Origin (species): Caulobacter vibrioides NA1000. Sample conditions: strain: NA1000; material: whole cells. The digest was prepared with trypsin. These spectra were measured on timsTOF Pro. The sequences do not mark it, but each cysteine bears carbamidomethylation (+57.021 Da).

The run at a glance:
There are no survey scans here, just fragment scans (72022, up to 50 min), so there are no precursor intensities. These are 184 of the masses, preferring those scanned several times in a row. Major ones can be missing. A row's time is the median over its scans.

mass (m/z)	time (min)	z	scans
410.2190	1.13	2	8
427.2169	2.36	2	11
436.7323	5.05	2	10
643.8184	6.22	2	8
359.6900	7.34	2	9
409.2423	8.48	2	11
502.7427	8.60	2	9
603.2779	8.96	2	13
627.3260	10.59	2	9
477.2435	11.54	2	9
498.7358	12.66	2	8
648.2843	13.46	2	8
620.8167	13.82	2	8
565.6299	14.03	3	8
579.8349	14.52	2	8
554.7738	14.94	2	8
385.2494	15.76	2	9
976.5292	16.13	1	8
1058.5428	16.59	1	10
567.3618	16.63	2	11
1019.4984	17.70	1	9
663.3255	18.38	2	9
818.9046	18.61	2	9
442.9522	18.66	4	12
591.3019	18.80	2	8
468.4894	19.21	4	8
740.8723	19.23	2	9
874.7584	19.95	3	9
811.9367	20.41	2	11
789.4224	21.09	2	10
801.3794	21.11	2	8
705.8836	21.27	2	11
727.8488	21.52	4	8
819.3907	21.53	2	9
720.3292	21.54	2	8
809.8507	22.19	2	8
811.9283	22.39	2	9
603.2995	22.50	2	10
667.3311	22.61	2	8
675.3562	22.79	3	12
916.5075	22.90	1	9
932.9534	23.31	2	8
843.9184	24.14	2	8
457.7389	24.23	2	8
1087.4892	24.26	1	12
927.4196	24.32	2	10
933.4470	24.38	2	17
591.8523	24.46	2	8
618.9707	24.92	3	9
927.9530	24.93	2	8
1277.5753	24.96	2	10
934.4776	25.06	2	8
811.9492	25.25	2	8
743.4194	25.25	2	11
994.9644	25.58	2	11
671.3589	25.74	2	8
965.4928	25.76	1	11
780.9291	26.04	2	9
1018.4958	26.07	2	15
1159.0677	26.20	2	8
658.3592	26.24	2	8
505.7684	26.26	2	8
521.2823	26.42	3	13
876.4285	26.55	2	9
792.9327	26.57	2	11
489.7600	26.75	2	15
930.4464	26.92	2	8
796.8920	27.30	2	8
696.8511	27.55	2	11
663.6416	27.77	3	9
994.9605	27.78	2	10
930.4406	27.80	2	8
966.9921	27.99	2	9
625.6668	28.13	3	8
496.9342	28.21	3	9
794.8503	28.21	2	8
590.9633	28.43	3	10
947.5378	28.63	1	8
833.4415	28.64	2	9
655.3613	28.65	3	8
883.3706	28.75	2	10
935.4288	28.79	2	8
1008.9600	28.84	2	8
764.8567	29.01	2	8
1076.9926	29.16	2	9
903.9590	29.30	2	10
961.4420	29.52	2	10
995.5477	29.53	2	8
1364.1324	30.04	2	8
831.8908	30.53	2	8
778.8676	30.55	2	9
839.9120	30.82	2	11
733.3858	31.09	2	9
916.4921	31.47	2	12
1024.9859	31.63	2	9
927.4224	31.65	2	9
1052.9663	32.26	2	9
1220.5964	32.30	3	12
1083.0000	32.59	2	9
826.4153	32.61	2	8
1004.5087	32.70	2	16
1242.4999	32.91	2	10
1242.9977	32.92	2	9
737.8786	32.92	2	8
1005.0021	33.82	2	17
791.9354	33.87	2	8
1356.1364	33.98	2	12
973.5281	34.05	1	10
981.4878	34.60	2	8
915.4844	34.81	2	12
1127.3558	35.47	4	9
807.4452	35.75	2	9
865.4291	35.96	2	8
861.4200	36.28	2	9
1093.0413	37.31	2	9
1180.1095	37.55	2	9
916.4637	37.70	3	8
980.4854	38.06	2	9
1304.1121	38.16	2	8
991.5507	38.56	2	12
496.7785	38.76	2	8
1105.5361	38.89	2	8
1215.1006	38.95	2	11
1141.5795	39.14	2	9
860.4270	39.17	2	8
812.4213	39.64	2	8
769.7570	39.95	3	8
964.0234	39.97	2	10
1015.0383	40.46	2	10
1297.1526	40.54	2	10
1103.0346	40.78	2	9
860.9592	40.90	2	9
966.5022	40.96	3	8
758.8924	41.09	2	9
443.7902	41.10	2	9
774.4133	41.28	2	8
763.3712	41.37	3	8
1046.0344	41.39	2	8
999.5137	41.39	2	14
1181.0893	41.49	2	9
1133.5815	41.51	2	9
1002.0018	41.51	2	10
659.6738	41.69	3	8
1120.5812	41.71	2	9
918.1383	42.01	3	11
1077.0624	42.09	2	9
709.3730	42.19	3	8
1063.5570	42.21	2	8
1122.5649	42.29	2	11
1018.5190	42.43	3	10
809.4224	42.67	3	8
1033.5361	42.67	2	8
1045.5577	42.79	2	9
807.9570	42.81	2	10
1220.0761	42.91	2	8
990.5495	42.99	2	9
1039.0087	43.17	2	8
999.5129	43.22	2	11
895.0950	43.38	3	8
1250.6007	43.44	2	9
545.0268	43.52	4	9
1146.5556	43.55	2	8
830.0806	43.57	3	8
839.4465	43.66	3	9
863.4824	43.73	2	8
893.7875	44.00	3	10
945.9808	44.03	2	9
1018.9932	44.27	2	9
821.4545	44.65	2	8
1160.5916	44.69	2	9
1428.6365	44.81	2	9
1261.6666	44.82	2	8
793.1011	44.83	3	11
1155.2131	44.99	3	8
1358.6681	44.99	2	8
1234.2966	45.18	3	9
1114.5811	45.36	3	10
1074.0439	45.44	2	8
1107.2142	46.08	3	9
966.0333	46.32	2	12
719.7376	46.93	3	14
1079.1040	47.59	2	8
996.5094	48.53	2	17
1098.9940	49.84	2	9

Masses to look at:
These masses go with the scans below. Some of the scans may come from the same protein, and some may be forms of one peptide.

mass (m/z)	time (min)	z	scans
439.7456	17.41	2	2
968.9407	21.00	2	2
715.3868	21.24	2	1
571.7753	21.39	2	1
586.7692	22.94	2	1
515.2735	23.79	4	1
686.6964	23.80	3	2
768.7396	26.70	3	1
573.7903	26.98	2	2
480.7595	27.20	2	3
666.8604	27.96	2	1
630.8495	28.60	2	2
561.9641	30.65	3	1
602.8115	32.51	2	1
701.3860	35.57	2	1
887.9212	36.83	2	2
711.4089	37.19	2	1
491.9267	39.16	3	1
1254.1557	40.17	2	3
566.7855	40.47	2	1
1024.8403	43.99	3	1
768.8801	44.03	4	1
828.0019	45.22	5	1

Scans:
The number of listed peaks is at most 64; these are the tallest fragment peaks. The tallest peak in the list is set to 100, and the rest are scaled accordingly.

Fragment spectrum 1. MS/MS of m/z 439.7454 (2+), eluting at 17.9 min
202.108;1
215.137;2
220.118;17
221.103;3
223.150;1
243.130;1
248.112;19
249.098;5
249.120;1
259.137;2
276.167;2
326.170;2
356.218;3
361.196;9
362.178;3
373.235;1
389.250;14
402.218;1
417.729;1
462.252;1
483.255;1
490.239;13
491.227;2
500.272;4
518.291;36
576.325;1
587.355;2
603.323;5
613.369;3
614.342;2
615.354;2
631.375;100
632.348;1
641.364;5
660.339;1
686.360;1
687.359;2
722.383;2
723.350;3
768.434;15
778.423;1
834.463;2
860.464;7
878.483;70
Ion assignments: no assignments
Peptide call: not identified

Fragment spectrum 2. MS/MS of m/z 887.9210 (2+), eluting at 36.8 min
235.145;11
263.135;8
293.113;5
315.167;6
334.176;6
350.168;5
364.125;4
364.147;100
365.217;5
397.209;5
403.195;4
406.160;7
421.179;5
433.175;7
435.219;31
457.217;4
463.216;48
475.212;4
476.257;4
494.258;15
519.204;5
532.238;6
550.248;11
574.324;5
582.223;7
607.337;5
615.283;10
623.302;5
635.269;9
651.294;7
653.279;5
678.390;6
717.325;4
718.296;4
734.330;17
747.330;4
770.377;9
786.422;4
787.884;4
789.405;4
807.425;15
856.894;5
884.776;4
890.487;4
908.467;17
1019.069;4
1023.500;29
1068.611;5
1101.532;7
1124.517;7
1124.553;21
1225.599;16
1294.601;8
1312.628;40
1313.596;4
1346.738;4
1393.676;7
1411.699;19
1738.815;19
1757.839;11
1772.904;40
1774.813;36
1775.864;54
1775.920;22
Ion assignments: {"293.113": "int EY", "350.168": "int YVS", "364.147": "b3", "365.217": "y3", "435.219": "a4", "463.216": "b4", "476.257": "y4-H2O", "494.258": "y4", "532.238": "b5-H2O", "550.248": "b5", "607.337": "y5", "623.302": "a6", "651.294": "b6", "678.390": "y6", "734.330": "b7-H2O", "787.884": "y14^2", "789.405": "y7-H2O", "807.425": "y7", "908.467": "y8", "1023.500": "y9", "1124.553": "y10", "1225.599": "y11", "1294.601": "y12-H2O", "1312.628": "y12", "1393.676": "y13-H2O", "1411.699": "y13"}
Peptide call: AEYVSTTDTEALEAFK (secure, 99%)
Protein: Tryptophan synthase beta chain (trpB, P12290)

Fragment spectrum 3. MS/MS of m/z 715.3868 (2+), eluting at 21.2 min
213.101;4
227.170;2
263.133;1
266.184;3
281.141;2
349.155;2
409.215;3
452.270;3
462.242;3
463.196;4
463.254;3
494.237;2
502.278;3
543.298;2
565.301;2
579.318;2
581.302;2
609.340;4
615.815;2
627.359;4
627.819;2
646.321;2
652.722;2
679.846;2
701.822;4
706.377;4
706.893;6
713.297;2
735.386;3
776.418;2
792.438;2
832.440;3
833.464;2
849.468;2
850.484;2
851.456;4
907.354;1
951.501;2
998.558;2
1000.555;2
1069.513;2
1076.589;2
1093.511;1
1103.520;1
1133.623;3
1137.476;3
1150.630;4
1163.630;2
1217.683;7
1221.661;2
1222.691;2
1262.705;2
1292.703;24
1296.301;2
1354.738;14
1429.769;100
Ion assignments: {"213.101": "y2", "349.155": "b4-H2O", "462.242": "b5-H2O", "579.318": "y6", "581.302": "b6", "609.340": "b13^2", "706.377": "p-H2O^2", "792.438": "y8", "832.440": "y9-NH3", "849.468": "y9", "851.456": "b9", "1133.623": "y12-NH3", "1150.630": "y12", "1217.683": "b13", "1221.661": "y13", "1292.703": "y14", "1354.738": "b14", "1429.769": "p"}
Peptide call: HAASLTGGRPGVLHG (secure, 99%)
Protein: Tryptophan synthase beta chain (trpB, P12290)

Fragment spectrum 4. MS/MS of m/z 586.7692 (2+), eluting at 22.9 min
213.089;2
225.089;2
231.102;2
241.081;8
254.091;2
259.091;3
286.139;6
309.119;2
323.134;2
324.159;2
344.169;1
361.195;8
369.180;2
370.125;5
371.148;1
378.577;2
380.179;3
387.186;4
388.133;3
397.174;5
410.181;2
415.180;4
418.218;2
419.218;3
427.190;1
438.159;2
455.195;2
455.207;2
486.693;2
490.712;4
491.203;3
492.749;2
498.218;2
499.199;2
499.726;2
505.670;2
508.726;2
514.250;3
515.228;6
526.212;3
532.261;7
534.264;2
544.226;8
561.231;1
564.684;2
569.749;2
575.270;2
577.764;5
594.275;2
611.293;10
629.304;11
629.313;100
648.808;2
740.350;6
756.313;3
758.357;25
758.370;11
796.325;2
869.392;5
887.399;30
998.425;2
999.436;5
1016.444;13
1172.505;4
Ion assignments: {"241.081": "int EE-H2O", "259.091": "int EE", "286.139": "b3", "344.169": "y2-NH3", "361.195": "y2", "370.125": "int EEE-H2O", "387.186": "a4", "388.133": "int EEE", "397.174": "b4-H2O", "415.180": "b4", "418.218": "y3", "499.726": "y8-H2O^2", "508.726": "y8^2", "514.250": "y4-H2O", "515.228": "y4-NH3", "526.212": "b5-H2O", "532.261": "y4", "544.226": "b5", "577.764": "p-H2O^2", "629.313": "y5", "740.350": "y6-H2O", "758.357": "y6", "869.392": "y7-H2O", "887.399": "y7", "998.425": "b9", "1016.444": "y8"}
Peptide call: GVEEEPNGWR (secure, 99%)
Protein: S-adenosylmethionine-dependent methyltransferase related protein (flmE, A0A0H3CB26)

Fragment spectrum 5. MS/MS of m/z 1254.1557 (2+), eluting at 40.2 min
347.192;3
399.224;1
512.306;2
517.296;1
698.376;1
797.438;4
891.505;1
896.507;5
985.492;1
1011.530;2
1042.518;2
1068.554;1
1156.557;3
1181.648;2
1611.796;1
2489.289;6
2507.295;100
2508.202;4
Ion assignments: no assignments
Peptide call: unidentified

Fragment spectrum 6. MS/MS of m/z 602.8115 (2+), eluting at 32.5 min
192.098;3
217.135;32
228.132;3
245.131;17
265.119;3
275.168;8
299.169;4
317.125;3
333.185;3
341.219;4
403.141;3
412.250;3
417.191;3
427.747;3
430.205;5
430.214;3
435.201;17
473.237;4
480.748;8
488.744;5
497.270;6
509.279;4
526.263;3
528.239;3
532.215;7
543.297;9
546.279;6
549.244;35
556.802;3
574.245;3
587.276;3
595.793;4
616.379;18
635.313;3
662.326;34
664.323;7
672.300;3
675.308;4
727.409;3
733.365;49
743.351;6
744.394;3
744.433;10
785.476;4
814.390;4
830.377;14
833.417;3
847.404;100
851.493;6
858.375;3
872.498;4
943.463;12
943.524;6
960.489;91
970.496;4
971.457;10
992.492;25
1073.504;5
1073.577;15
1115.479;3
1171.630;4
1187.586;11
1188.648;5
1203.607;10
Ion assignments: {"217.135": "a2", "228.132": "int IN", "245.131": "b2", "275.168": "y3", "299.169": "int INA", "341.219": "int IIN", "403.141": "int NCGA", "417.191": "y4-H2O", "435.201": "y4", "480.748": "y9^2", "526.263": "b5-NH3", "532.215": "y5-NH3", "543.297": "b5", "549.244": "y5", "662.326": "y6", "733.365": "y7", "830.377": "y8-NH3", "847.404": "y8", "943.463": "y9-NH3", "960.489": "y9", "1073.577": "y10"}
Peptide call: MIINALNCGAK (secure, 99%)
Protein: Malate synthase (CCNA_01843, A0A0H3C7J5)

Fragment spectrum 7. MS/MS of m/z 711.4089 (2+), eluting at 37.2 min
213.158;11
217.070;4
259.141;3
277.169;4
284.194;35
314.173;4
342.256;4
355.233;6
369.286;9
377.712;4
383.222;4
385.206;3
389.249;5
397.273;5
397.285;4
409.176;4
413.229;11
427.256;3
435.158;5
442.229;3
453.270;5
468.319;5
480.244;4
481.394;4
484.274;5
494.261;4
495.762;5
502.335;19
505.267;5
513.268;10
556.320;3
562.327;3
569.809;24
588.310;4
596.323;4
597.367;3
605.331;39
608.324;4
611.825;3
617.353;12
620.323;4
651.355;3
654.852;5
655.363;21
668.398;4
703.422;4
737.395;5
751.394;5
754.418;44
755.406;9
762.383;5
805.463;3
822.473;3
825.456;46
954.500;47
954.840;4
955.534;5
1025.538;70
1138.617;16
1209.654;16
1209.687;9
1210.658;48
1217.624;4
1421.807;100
Ion assignments: {"213.158": "b2", "259.141": "y2-NH3", "284.194": "b3", "355.233": "int VALA", "369.286": "a4", "377.712": "y6^2", "385.206": "int ALAE", "389.249": "y3", "397.285": "b4", "413.229": "y7^2", "468.319": "b5", "502.335": "y4", "513.268": "y9^2", "569.809": "y10^2", "596.323": "y11-H2O^2", "597.367": "b6", "605.331": "y11^2", "617.353": "y5", "668.398": "b7", "737.395": "y6-NH3", "754.418": "y6", "805.463": "b8", "825.456": "y7", "954.500": "y8", "1025.538": "y9", "1138.617": "y10", "1209.654": "y11", "1421.807": "p"}
Peptide call: IVALAEAHDLLTR (secure, 99%)
Protein: histidine kinase (CCNA_00879, A0A0H3C6I8)

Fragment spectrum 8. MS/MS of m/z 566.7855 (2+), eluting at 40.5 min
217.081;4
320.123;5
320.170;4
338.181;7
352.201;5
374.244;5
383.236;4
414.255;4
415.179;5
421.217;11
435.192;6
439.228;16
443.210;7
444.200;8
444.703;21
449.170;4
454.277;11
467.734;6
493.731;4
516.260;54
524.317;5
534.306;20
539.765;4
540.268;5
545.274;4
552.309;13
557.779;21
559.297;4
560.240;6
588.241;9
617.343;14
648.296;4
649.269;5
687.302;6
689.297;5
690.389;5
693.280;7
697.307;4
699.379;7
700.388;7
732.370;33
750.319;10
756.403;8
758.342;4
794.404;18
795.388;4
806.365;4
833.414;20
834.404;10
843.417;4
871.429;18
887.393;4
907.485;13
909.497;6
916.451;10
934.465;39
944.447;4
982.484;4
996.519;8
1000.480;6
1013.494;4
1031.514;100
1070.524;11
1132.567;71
Ion assignments: no assignments
Peptide call: not identified

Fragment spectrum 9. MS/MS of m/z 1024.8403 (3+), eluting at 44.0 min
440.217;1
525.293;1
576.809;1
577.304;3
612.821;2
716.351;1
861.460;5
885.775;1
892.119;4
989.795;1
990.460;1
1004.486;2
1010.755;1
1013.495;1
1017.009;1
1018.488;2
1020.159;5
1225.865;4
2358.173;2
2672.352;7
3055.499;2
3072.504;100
Ion assignments: {"576.809": "y10^2", "861.460": "y7", "2358.173": "y21", "2672.352": "y24", "3072.504": "p"}
Peptide call: DWVTNVHDTYYLIGTAAGPHPYPVMVR (uncertain, 60%)
Protein: Tryptophan synthase beta chain (trpB, P12290), if the peptide is right

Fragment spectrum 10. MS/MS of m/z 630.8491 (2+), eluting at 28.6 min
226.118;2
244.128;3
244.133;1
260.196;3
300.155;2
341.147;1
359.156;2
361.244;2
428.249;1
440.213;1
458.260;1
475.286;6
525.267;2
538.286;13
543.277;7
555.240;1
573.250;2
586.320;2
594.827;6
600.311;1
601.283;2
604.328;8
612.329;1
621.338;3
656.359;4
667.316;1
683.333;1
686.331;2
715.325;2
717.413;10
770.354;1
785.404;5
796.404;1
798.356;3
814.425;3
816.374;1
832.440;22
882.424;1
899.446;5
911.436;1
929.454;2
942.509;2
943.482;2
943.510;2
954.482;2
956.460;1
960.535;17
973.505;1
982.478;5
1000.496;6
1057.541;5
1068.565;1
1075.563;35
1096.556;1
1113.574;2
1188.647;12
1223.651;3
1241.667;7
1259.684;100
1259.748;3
Ion assignments: no assignments
Peptide call: none found
Part of the spectrum fits: ALDKDLENTLK, 2+, precursor 630.35. Ions: y2 260.196, b3 300.155, y3 361.244, b4 428.249, y4 475.286, b5 543.277, y5 604.328, b6 656.359, y6 717.413, b7 785.404, y7 832.440, b8 899.446, y8 960.535, b9 1000.496, y9 1075.563, b10 1113.574, y10 1188.647

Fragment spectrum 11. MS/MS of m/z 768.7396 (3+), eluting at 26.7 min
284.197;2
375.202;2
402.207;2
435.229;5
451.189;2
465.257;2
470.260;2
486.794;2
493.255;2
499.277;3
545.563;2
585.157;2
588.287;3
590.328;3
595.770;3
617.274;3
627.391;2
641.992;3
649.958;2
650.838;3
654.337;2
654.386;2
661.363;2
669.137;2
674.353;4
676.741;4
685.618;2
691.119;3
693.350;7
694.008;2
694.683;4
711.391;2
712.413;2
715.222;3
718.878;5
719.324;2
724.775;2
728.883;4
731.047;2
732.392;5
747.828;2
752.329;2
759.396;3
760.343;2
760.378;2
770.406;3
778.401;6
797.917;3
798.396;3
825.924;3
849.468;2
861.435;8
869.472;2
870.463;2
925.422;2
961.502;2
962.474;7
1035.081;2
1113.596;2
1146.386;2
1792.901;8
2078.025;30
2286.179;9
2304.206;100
Ion assignments: {"284.197": "b3", "435.229": "y9^2", "499.277": "y10^2", "590.328": "y6", "650.838": "y13^2", "654.337": "b14^2", "654.386": "b7", "661.363": "y7", "693.350": "y22^3", "711.391": "b8", "728.883": "y15^2", "731.047": "y23^3", "732.392": "y8", "778.401": "b16-NH3^2", "825.924": "y17^2", "861.435": "y18^2", "869.472": "y9", "1792.901": "y19", "2078.025": "y22", "2304.206": "p"}
Peptide call: LIGVEAAGHGVSTDKHAASLTGGR (secure, 99%)
Protein: Tryptophan synthase beta chain (trpB, P12290)

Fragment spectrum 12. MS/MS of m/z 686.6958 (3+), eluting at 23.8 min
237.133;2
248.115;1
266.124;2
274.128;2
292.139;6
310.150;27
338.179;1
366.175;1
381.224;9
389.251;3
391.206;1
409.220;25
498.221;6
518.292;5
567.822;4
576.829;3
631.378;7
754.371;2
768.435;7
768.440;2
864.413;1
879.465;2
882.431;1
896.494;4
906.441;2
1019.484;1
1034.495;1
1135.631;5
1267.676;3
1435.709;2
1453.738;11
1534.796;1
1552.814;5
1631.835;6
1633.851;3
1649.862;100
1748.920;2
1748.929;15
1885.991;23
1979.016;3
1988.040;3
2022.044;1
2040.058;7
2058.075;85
Ion assignments: {"237.133": "int HV", "266.124": "int QH", "292.139": "b3-H2O", "310.150": "b3", "381.224": "a4", "389.251": "y3", "391.206": "b4-H2O", "409.220": "b4", "498.221": "int PVGED", "518.292": "y4", "567.822": "y9-H2O^2", "576.829": "y9^2", "631.378": "y5", "768.435": "y6", "879.465": "y7-NH3", "896.494": "y7", "906.441": "b9", "1034.495": "b10", "1135.631": "y9-NH3", "1267.676": "y10", "1453.738": "y12", "1534.796": "y13-H2O", "1552.814": "y13", "1631.835": "y14-H2O", "1649.862": "y14", "1748.929": "y15", "1885.991": "y16", "2058.075": "p"}
Peptide call: ATHVPVGEDQKQHLELTR (secure, 99%)
Protein: Tryptophan--tRNA ligase (trpS, Q9AC05)

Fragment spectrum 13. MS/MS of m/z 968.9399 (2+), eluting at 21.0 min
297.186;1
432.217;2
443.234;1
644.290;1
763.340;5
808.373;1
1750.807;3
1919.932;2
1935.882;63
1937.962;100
Ion assignments: {"432.217": "y4", "644.290": "y6", "1750.807": "y16", "1935.882": "p"}
Peptide call: NAPAKPNDYSAYPDAEGR as its M+1 isotope (outside chance, 25%) or N[Deamidated]APAKPNDYSAYPDAEGR (outside chance, 15%)
Protein: Tryptophan synthase beta chain (trpB, P12290), if the peptide is right

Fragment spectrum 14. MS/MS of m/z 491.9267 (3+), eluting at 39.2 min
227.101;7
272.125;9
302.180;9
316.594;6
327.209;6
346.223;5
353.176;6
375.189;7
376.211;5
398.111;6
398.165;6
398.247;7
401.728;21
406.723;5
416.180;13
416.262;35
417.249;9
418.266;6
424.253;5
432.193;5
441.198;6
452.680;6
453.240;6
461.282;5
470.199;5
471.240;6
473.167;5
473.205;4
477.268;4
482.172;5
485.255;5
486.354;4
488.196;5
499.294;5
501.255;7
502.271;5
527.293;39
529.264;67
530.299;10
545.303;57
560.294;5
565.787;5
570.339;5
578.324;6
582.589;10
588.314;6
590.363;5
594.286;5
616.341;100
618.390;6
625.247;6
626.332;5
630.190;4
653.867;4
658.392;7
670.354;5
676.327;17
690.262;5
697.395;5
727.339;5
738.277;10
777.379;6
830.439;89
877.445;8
Ion assignments: no assignments
Peptide call: unassigned

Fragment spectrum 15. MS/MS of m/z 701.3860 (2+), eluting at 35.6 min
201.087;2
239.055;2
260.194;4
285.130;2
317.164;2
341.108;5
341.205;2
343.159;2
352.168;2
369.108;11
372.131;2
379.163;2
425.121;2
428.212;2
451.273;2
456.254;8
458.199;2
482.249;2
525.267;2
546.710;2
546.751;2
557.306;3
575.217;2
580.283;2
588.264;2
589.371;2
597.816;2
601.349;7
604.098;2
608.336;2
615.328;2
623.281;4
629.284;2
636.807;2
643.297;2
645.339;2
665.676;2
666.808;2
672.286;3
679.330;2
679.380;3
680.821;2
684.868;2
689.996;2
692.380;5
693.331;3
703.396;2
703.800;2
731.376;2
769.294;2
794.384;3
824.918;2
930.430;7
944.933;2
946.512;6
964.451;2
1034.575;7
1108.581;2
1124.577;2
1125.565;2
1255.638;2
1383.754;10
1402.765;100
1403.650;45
Ion assignments: {"201.087": "b2", "260.194": "y2", "456.254": "b4", "601.349": "y12^2", "692.380": "p-H2O^2", "946.512": "y10", "1124.577": "b12-H2O", "1125.565": "b12-NH3"}
Peptide call: AEVRPVSSGTGTLK (outside chance, 25%)
Protein: Tryptophan synthase beta chain (trpB, P12290), if the peptide is right

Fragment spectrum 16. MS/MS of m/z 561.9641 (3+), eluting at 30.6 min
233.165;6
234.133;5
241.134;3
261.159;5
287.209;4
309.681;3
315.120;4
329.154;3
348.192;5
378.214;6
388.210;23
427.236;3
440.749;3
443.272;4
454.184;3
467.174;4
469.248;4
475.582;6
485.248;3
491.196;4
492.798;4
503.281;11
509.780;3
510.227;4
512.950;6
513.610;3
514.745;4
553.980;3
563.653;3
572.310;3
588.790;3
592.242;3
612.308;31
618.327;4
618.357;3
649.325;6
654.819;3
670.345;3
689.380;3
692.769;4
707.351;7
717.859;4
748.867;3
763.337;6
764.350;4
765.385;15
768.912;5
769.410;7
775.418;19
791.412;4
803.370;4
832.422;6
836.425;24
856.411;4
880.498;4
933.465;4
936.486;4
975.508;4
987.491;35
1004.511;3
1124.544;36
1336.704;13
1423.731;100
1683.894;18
Ion assignments: {"233.165": "a2", "261.159": "b2", "348.192": "b3", "388.210": "y6^2", "443.272": "b4-H2O", "485.248": "y8-H2O^2", "612.308": "y10^2", "768.912": "y13^2", "769.410": "y13^2 13C", "775.418": "y6", "987.491": "y8", "1124.544": "y9", "1336.704": "y11", "1423.731": "y12", "1683.894": "p"}
Peptide call: FLSLVHPDDRETVR (secure, 99%)
Protein: histidine kinase (CCNA_00879, A0A0H3C6I8)

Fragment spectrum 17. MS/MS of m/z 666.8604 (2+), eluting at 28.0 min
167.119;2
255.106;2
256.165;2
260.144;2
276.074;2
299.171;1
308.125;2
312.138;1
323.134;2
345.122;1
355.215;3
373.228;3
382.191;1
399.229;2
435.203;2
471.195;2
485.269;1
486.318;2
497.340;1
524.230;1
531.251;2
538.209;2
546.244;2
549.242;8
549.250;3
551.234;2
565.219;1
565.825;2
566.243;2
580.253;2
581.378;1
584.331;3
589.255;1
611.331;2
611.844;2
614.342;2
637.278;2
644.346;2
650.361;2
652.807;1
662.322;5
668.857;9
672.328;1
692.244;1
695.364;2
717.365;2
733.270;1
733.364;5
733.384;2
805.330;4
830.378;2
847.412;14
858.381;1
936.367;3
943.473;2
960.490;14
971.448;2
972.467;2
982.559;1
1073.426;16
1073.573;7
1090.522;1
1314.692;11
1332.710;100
Against scan 6, this peptide measures about 128.10 Da heavier. The peaks in common include scan 6's y4, y5, y6, y7, y8, y9 and y10. Moved by the same mass: that scan's b2 to 373.228 (b3 here).
Ion assignments: {"260.144": "b2", "299.171": "int INA", "355.215": "b3-H2O", "373.228": "b3", "435.203": "y4", "486.318": "b4", "549.242": "y5", "662.322": "y6", "733.364": "y7", "830.378": "y8-NH3", "847.412": "y8", "943.473": "y9-NH3", "960.490": "y9", "1073.573": "y10", "1332.710": "p"}
Peptide call: KMIINALNCGAK (secure, 99%)
Protein: Malate synthase (CCNA_01843, A0A0H3C7J5)

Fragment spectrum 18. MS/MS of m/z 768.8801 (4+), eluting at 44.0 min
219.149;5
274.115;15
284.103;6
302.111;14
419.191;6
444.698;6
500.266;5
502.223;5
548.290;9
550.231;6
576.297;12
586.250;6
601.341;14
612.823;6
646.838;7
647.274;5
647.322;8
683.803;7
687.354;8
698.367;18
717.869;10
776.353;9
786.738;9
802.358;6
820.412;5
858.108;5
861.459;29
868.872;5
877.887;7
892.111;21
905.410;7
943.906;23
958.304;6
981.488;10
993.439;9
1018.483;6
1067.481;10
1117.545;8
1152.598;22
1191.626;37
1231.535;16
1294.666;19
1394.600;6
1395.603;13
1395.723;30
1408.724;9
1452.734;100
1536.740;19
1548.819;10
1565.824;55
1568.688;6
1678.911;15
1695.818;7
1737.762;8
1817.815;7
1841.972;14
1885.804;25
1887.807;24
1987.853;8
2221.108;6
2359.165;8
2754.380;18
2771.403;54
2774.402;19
Ion assignments: {"274.115": "a2", "284.103": "b2-H2O", "302.111": "b2", "502.223": "b4", "548.290": "y9^2", "601.341": "y5", "687.354": "int PYPVMV", "698.367": "y13^2", "717.869": "y14-H2O^2", "786.738": "y21^3", "861.459": "y7", "981.488": "y8-NH3", "1152.598": "y10", "1231.535": "b10", "1294.666": "y12", "1394.600": "b11", "1395.723": "y13", "1452.734": "y14", "1548.819": "y15-NH3", "1565.824": "y15", "1678.911": "y16", "1841.972": "y17", "2221.108": "y20", "2754.380": "y25-NH3", "2771.403": "y25"}
Peptide call: DWVTNVHDTYYLIGTAAGPHPYPVMVR (secure, 99%)
Protein: Tryptophan synthase beta chain (trpB, P12290)

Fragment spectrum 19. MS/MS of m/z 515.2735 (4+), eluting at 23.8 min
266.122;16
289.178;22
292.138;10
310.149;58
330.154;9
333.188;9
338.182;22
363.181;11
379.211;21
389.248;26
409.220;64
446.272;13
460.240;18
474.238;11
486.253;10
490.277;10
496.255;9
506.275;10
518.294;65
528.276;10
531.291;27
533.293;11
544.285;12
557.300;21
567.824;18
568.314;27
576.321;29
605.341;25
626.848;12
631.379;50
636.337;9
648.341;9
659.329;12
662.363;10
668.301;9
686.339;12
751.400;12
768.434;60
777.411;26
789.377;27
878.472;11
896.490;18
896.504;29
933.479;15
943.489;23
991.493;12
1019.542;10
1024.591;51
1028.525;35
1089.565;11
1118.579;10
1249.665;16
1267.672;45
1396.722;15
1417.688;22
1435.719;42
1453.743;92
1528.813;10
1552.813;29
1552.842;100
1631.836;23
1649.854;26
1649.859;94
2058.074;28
Same neutral mass as scan 12, at another charge and at about the same time. Shared peaks include that scan's y4, y5, y6, y7, y10, y12, y13 and y14.
Ion assignments: {"292.138": "b3-H2O", "310.149": "b3", "338.182": "int THV", "379.211": "int QHL", "389.248": "y3", "409.220": "b4", "506.275": "b5", "518.294": "y4", "567.824": "y9-H2O^2", "568.314": "y9-NH3^2", "605.341": "b6", "631.379": "y5", "662.363": "b7", "751.400": "y6-NH3", "768.434": "y6", "878.472": "y7-H2O", "896.490": "y7", "933.479": "b17-H2O^2", "943.489": "y16^2", "1024.591": "y8", "1249.665": "y10-H2O", "1267.672": "y10", "1396.722": "y11", "1435.719": "y12-H2O", "1453.743": "y12", "1552.813": "y13", "1631.836": "y14-H2O", "1649.859": "y14", "2058.074": "p"}
Peptide call: ATHVPVGEDQKQHLELTR (secure, 99%)
Protein: Tryptophan--tRNA ligase (trpS, Q9AC05)

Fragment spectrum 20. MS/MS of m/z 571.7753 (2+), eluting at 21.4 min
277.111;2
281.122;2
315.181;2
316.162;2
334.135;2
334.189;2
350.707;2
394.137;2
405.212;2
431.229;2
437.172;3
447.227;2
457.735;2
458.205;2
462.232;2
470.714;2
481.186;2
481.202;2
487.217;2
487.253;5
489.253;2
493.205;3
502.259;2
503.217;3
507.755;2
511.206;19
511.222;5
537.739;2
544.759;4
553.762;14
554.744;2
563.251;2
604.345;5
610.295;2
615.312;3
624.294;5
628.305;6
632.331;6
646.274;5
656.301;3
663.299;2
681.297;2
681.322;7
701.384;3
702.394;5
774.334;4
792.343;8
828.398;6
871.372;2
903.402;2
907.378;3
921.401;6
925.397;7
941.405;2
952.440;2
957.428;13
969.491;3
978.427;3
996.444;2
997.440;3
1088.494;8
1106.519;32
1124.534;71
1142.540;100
Ion assignments: no assignments
Peptide call: no reliable match

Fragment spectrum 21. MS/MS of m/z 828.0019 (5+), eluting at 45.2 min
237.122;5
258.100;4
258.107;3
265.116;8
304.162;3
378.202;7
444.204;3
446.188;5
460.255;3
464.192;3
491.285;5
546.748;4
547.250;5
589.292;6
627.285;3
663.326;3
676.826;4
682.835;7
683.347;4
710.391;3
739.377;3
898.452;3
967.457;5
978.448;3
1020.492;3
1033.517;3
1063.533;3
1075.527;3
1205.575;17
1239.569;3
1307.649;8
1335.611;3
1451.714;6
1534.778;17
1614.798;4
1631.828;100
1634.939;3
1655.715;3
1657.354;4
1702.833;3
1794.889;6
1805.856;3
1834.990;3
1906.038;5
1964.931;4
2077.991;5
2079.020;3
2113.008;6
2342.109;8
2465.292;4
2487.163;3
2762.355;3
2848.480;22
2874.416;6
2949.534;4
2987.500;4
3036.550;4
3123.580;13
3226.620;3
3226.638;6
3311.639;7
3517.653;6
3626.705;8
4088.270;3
Ion assignments: {"237.122": "a2", "265.116": "b2", "378.202": "b3", "460.255": "y4", "491.285": "b4", "682.835": "y12^2", "710.391": "y6", "739.377": "y13^2", "1063.533": "y9-H2O", "1307.649": "y11", "1534.778": "y14", "1614.798": "y15-NH3", "1631.828": "y15", "1794.889": "y16", "2342.109": "b22", "2487.163": "b23-H2O", "2874.416": "y27", "2987.500": "y28", "3517.653": "y33"}
Peptide call: TYLLQDDDGQIIDAHSISAGLDYPGIGPEHSFLHDIGR (probable, 90%)
Protein: Tryptophan synthase beta chain (trpB, P12290)
Probably mixed in: STSSTPSAKPMAEMAAEFGLKPAEYDVVLKR, 4+, precursor 828.67. Ions: y17 1906.038, y26 2848.480, y27 2949.534, y28 3036.550, y29 3123.580

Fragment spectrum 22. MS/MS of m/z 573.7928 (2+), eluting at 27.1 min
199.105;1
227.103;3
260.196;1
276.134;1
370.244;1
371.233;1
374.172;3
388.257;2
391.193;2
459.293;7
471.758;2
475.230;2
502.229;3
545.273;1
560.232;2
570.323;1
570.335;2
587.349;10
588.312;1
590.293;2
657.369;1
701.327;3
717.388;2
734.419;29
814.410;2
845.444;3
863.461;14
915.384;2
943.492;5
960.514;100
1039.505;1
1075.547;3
Ion assignments: {"199.105": "int PE-CO", "227.103": "int PE", "260.196": "y2", "276.134": "int FQ", "370.244": "y3-H2O", "371.233": "y3-NH3", "374.172": "int PEF", "388.257": "y3", "459.293": "y4", "471.758": "y8-H2O^2", "475.230": "int FQAQ", "502.229": "int PEFQ", "560.232": "b5", "570.323": "y5-NH3", "587.349": "y5", "701.327": "int PEFQAQ", "717.388": "y6-NH3", "734.419": "y6", "845.444": "y7-H2O", "863.461": "y7", "943.492": "y8-NH3", "960.514": "y8", "1075.547": "y9"}
Peptide call: ADPEFQAQLK (secure, 99%)
Protein: Tryptophan synthase beta chain (trpB, P12290)

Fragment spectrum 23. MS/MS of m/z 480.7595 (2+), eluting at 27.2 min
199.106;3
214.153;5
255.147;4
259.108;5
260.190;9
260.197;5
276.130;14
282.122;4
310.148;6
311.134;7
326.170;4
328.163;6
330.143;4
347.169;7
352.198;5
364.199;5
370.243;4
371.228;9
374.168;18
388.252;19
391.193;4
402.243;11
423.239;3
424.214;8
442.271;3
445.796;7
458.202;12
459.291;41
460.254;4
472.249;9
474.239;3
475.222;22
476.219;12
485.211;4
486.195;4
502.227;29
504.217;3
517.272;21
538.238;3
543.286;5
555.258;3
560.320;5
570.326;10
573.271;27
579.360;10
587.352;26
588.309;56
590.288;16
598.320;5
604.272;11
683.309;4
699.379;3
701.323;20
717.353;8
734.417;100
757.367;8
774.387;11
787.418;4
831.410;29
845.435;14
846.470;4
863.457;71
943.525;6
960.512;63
Against scan 22, this peptide measures about 186.07 Da lighter. The peaks in common include scan 22's y2, y3, y4, y5, y6 and y7. Shifted by that mass: scan 22's b5 to 374.168 (b3 here).
Ion assignments: {"199.106": "a2", "260.197": "y2", "328.163": "int QAQ", "347.169": "int FQA", "370.243": "y3-H2O", "371.228": "y3-NH3", "374.168": "b3", "388.252": "y3", "442.271": "y4-NH3", "459.291": "y4", "472.249": "p-NH3^2", "485.211": "b4-NH3", "502.227": "b4", "555.258": "b5-H2O", "570.326": "y5-NH3", "573.271": "b5", "587.352": "y5", "683.309": "b6-H2O", "701.323": "b6", "734.417": "y6", "863.457": "y7", "960.512": "p"}
Peptide call: PEFQAQLK (secure, 99%)
Protein: Tryptophan synthase beta chain (trpB, P12290)

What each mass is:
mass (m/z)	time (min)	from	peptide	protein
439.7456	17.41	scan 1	no label	-
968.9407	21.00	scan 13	NAPAKPNDYSAYPDAEGR as its M+1 isotope (only a guess)	trpB, if the peptide is right
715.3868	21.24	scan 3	HAASLTGGRPGVLHG	trpB
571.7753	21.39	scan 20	no label	-
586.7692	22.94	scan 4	GVEEEPNGWR	flmE
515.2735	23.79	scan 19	ATHVPVGEDQKQHLELTR	trpS
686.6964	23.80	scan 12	ATHVPVGEDQKQHLELTR	trpS
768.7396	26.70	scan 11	LIGVEAAGHGVSTDKHAASLTGGR	trpB
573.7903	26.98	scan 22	ADPEFQAQLK	trpB
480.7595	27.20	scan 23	PEFQAQLK	trpB
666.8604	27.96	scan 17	KMIINALNCGAK	Malate synthase (A0A0H3C7J5)
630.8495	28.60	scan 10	no label	-
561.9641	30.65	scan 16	FLSLVHPDDRETVR	histidine kinase (A0A0H3C6I8)
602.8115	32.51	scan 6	MIINALNCGAK	Malate synthase (A0A0H3C7J5)
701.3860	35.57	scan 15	AEVRPVSSGTGTLK (only a guess)	trpB, if the peptide is right
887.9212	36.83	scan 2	AEYVSTTDTEALEAFK	trpB
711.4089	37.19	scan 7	IVALAEAHDLLTR	histidine kinase (A0A0H3C6I8)
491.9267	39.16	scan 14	no label	-
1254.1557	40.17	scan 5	no label	-
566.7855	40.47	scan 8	no label	-
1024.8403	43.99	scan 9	DWVTNVHDTYYLIGTAAGPHPYPVMVR (uncertain)	trpB, if the peptide is right
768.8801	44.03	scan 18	DWVTNVHDTYYLIGTAAGPHPYPVMVR	trpB
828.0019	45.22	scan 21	TYLLQDDDGQIIDAHSISAGLDYPGIGPEHSFLHDIGR	trpB

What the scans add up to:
- Scans 2, 3, 11, 18, 21, 22 and 23: 7 peptides of Tryptophan synthase beta chain (trpB, P12290). These scans cover residues 48-57, 188-214, 264-293 and 296-349 of its 406 residues. Scans 9, 13 and 15 may belong here too.
- Scans 6 and 17: 2 peptides of Malate synthase (CCNA_01843, A0A0H3C7J5). These scans cover residues 99-110 of its 525 residues.
- Scans 7 and 16: 2 peptides of histidine kinase (CCNA_00879, A0A0H3C6I8). These scans cover residues 354-367 and 605-617 of its 754 residues.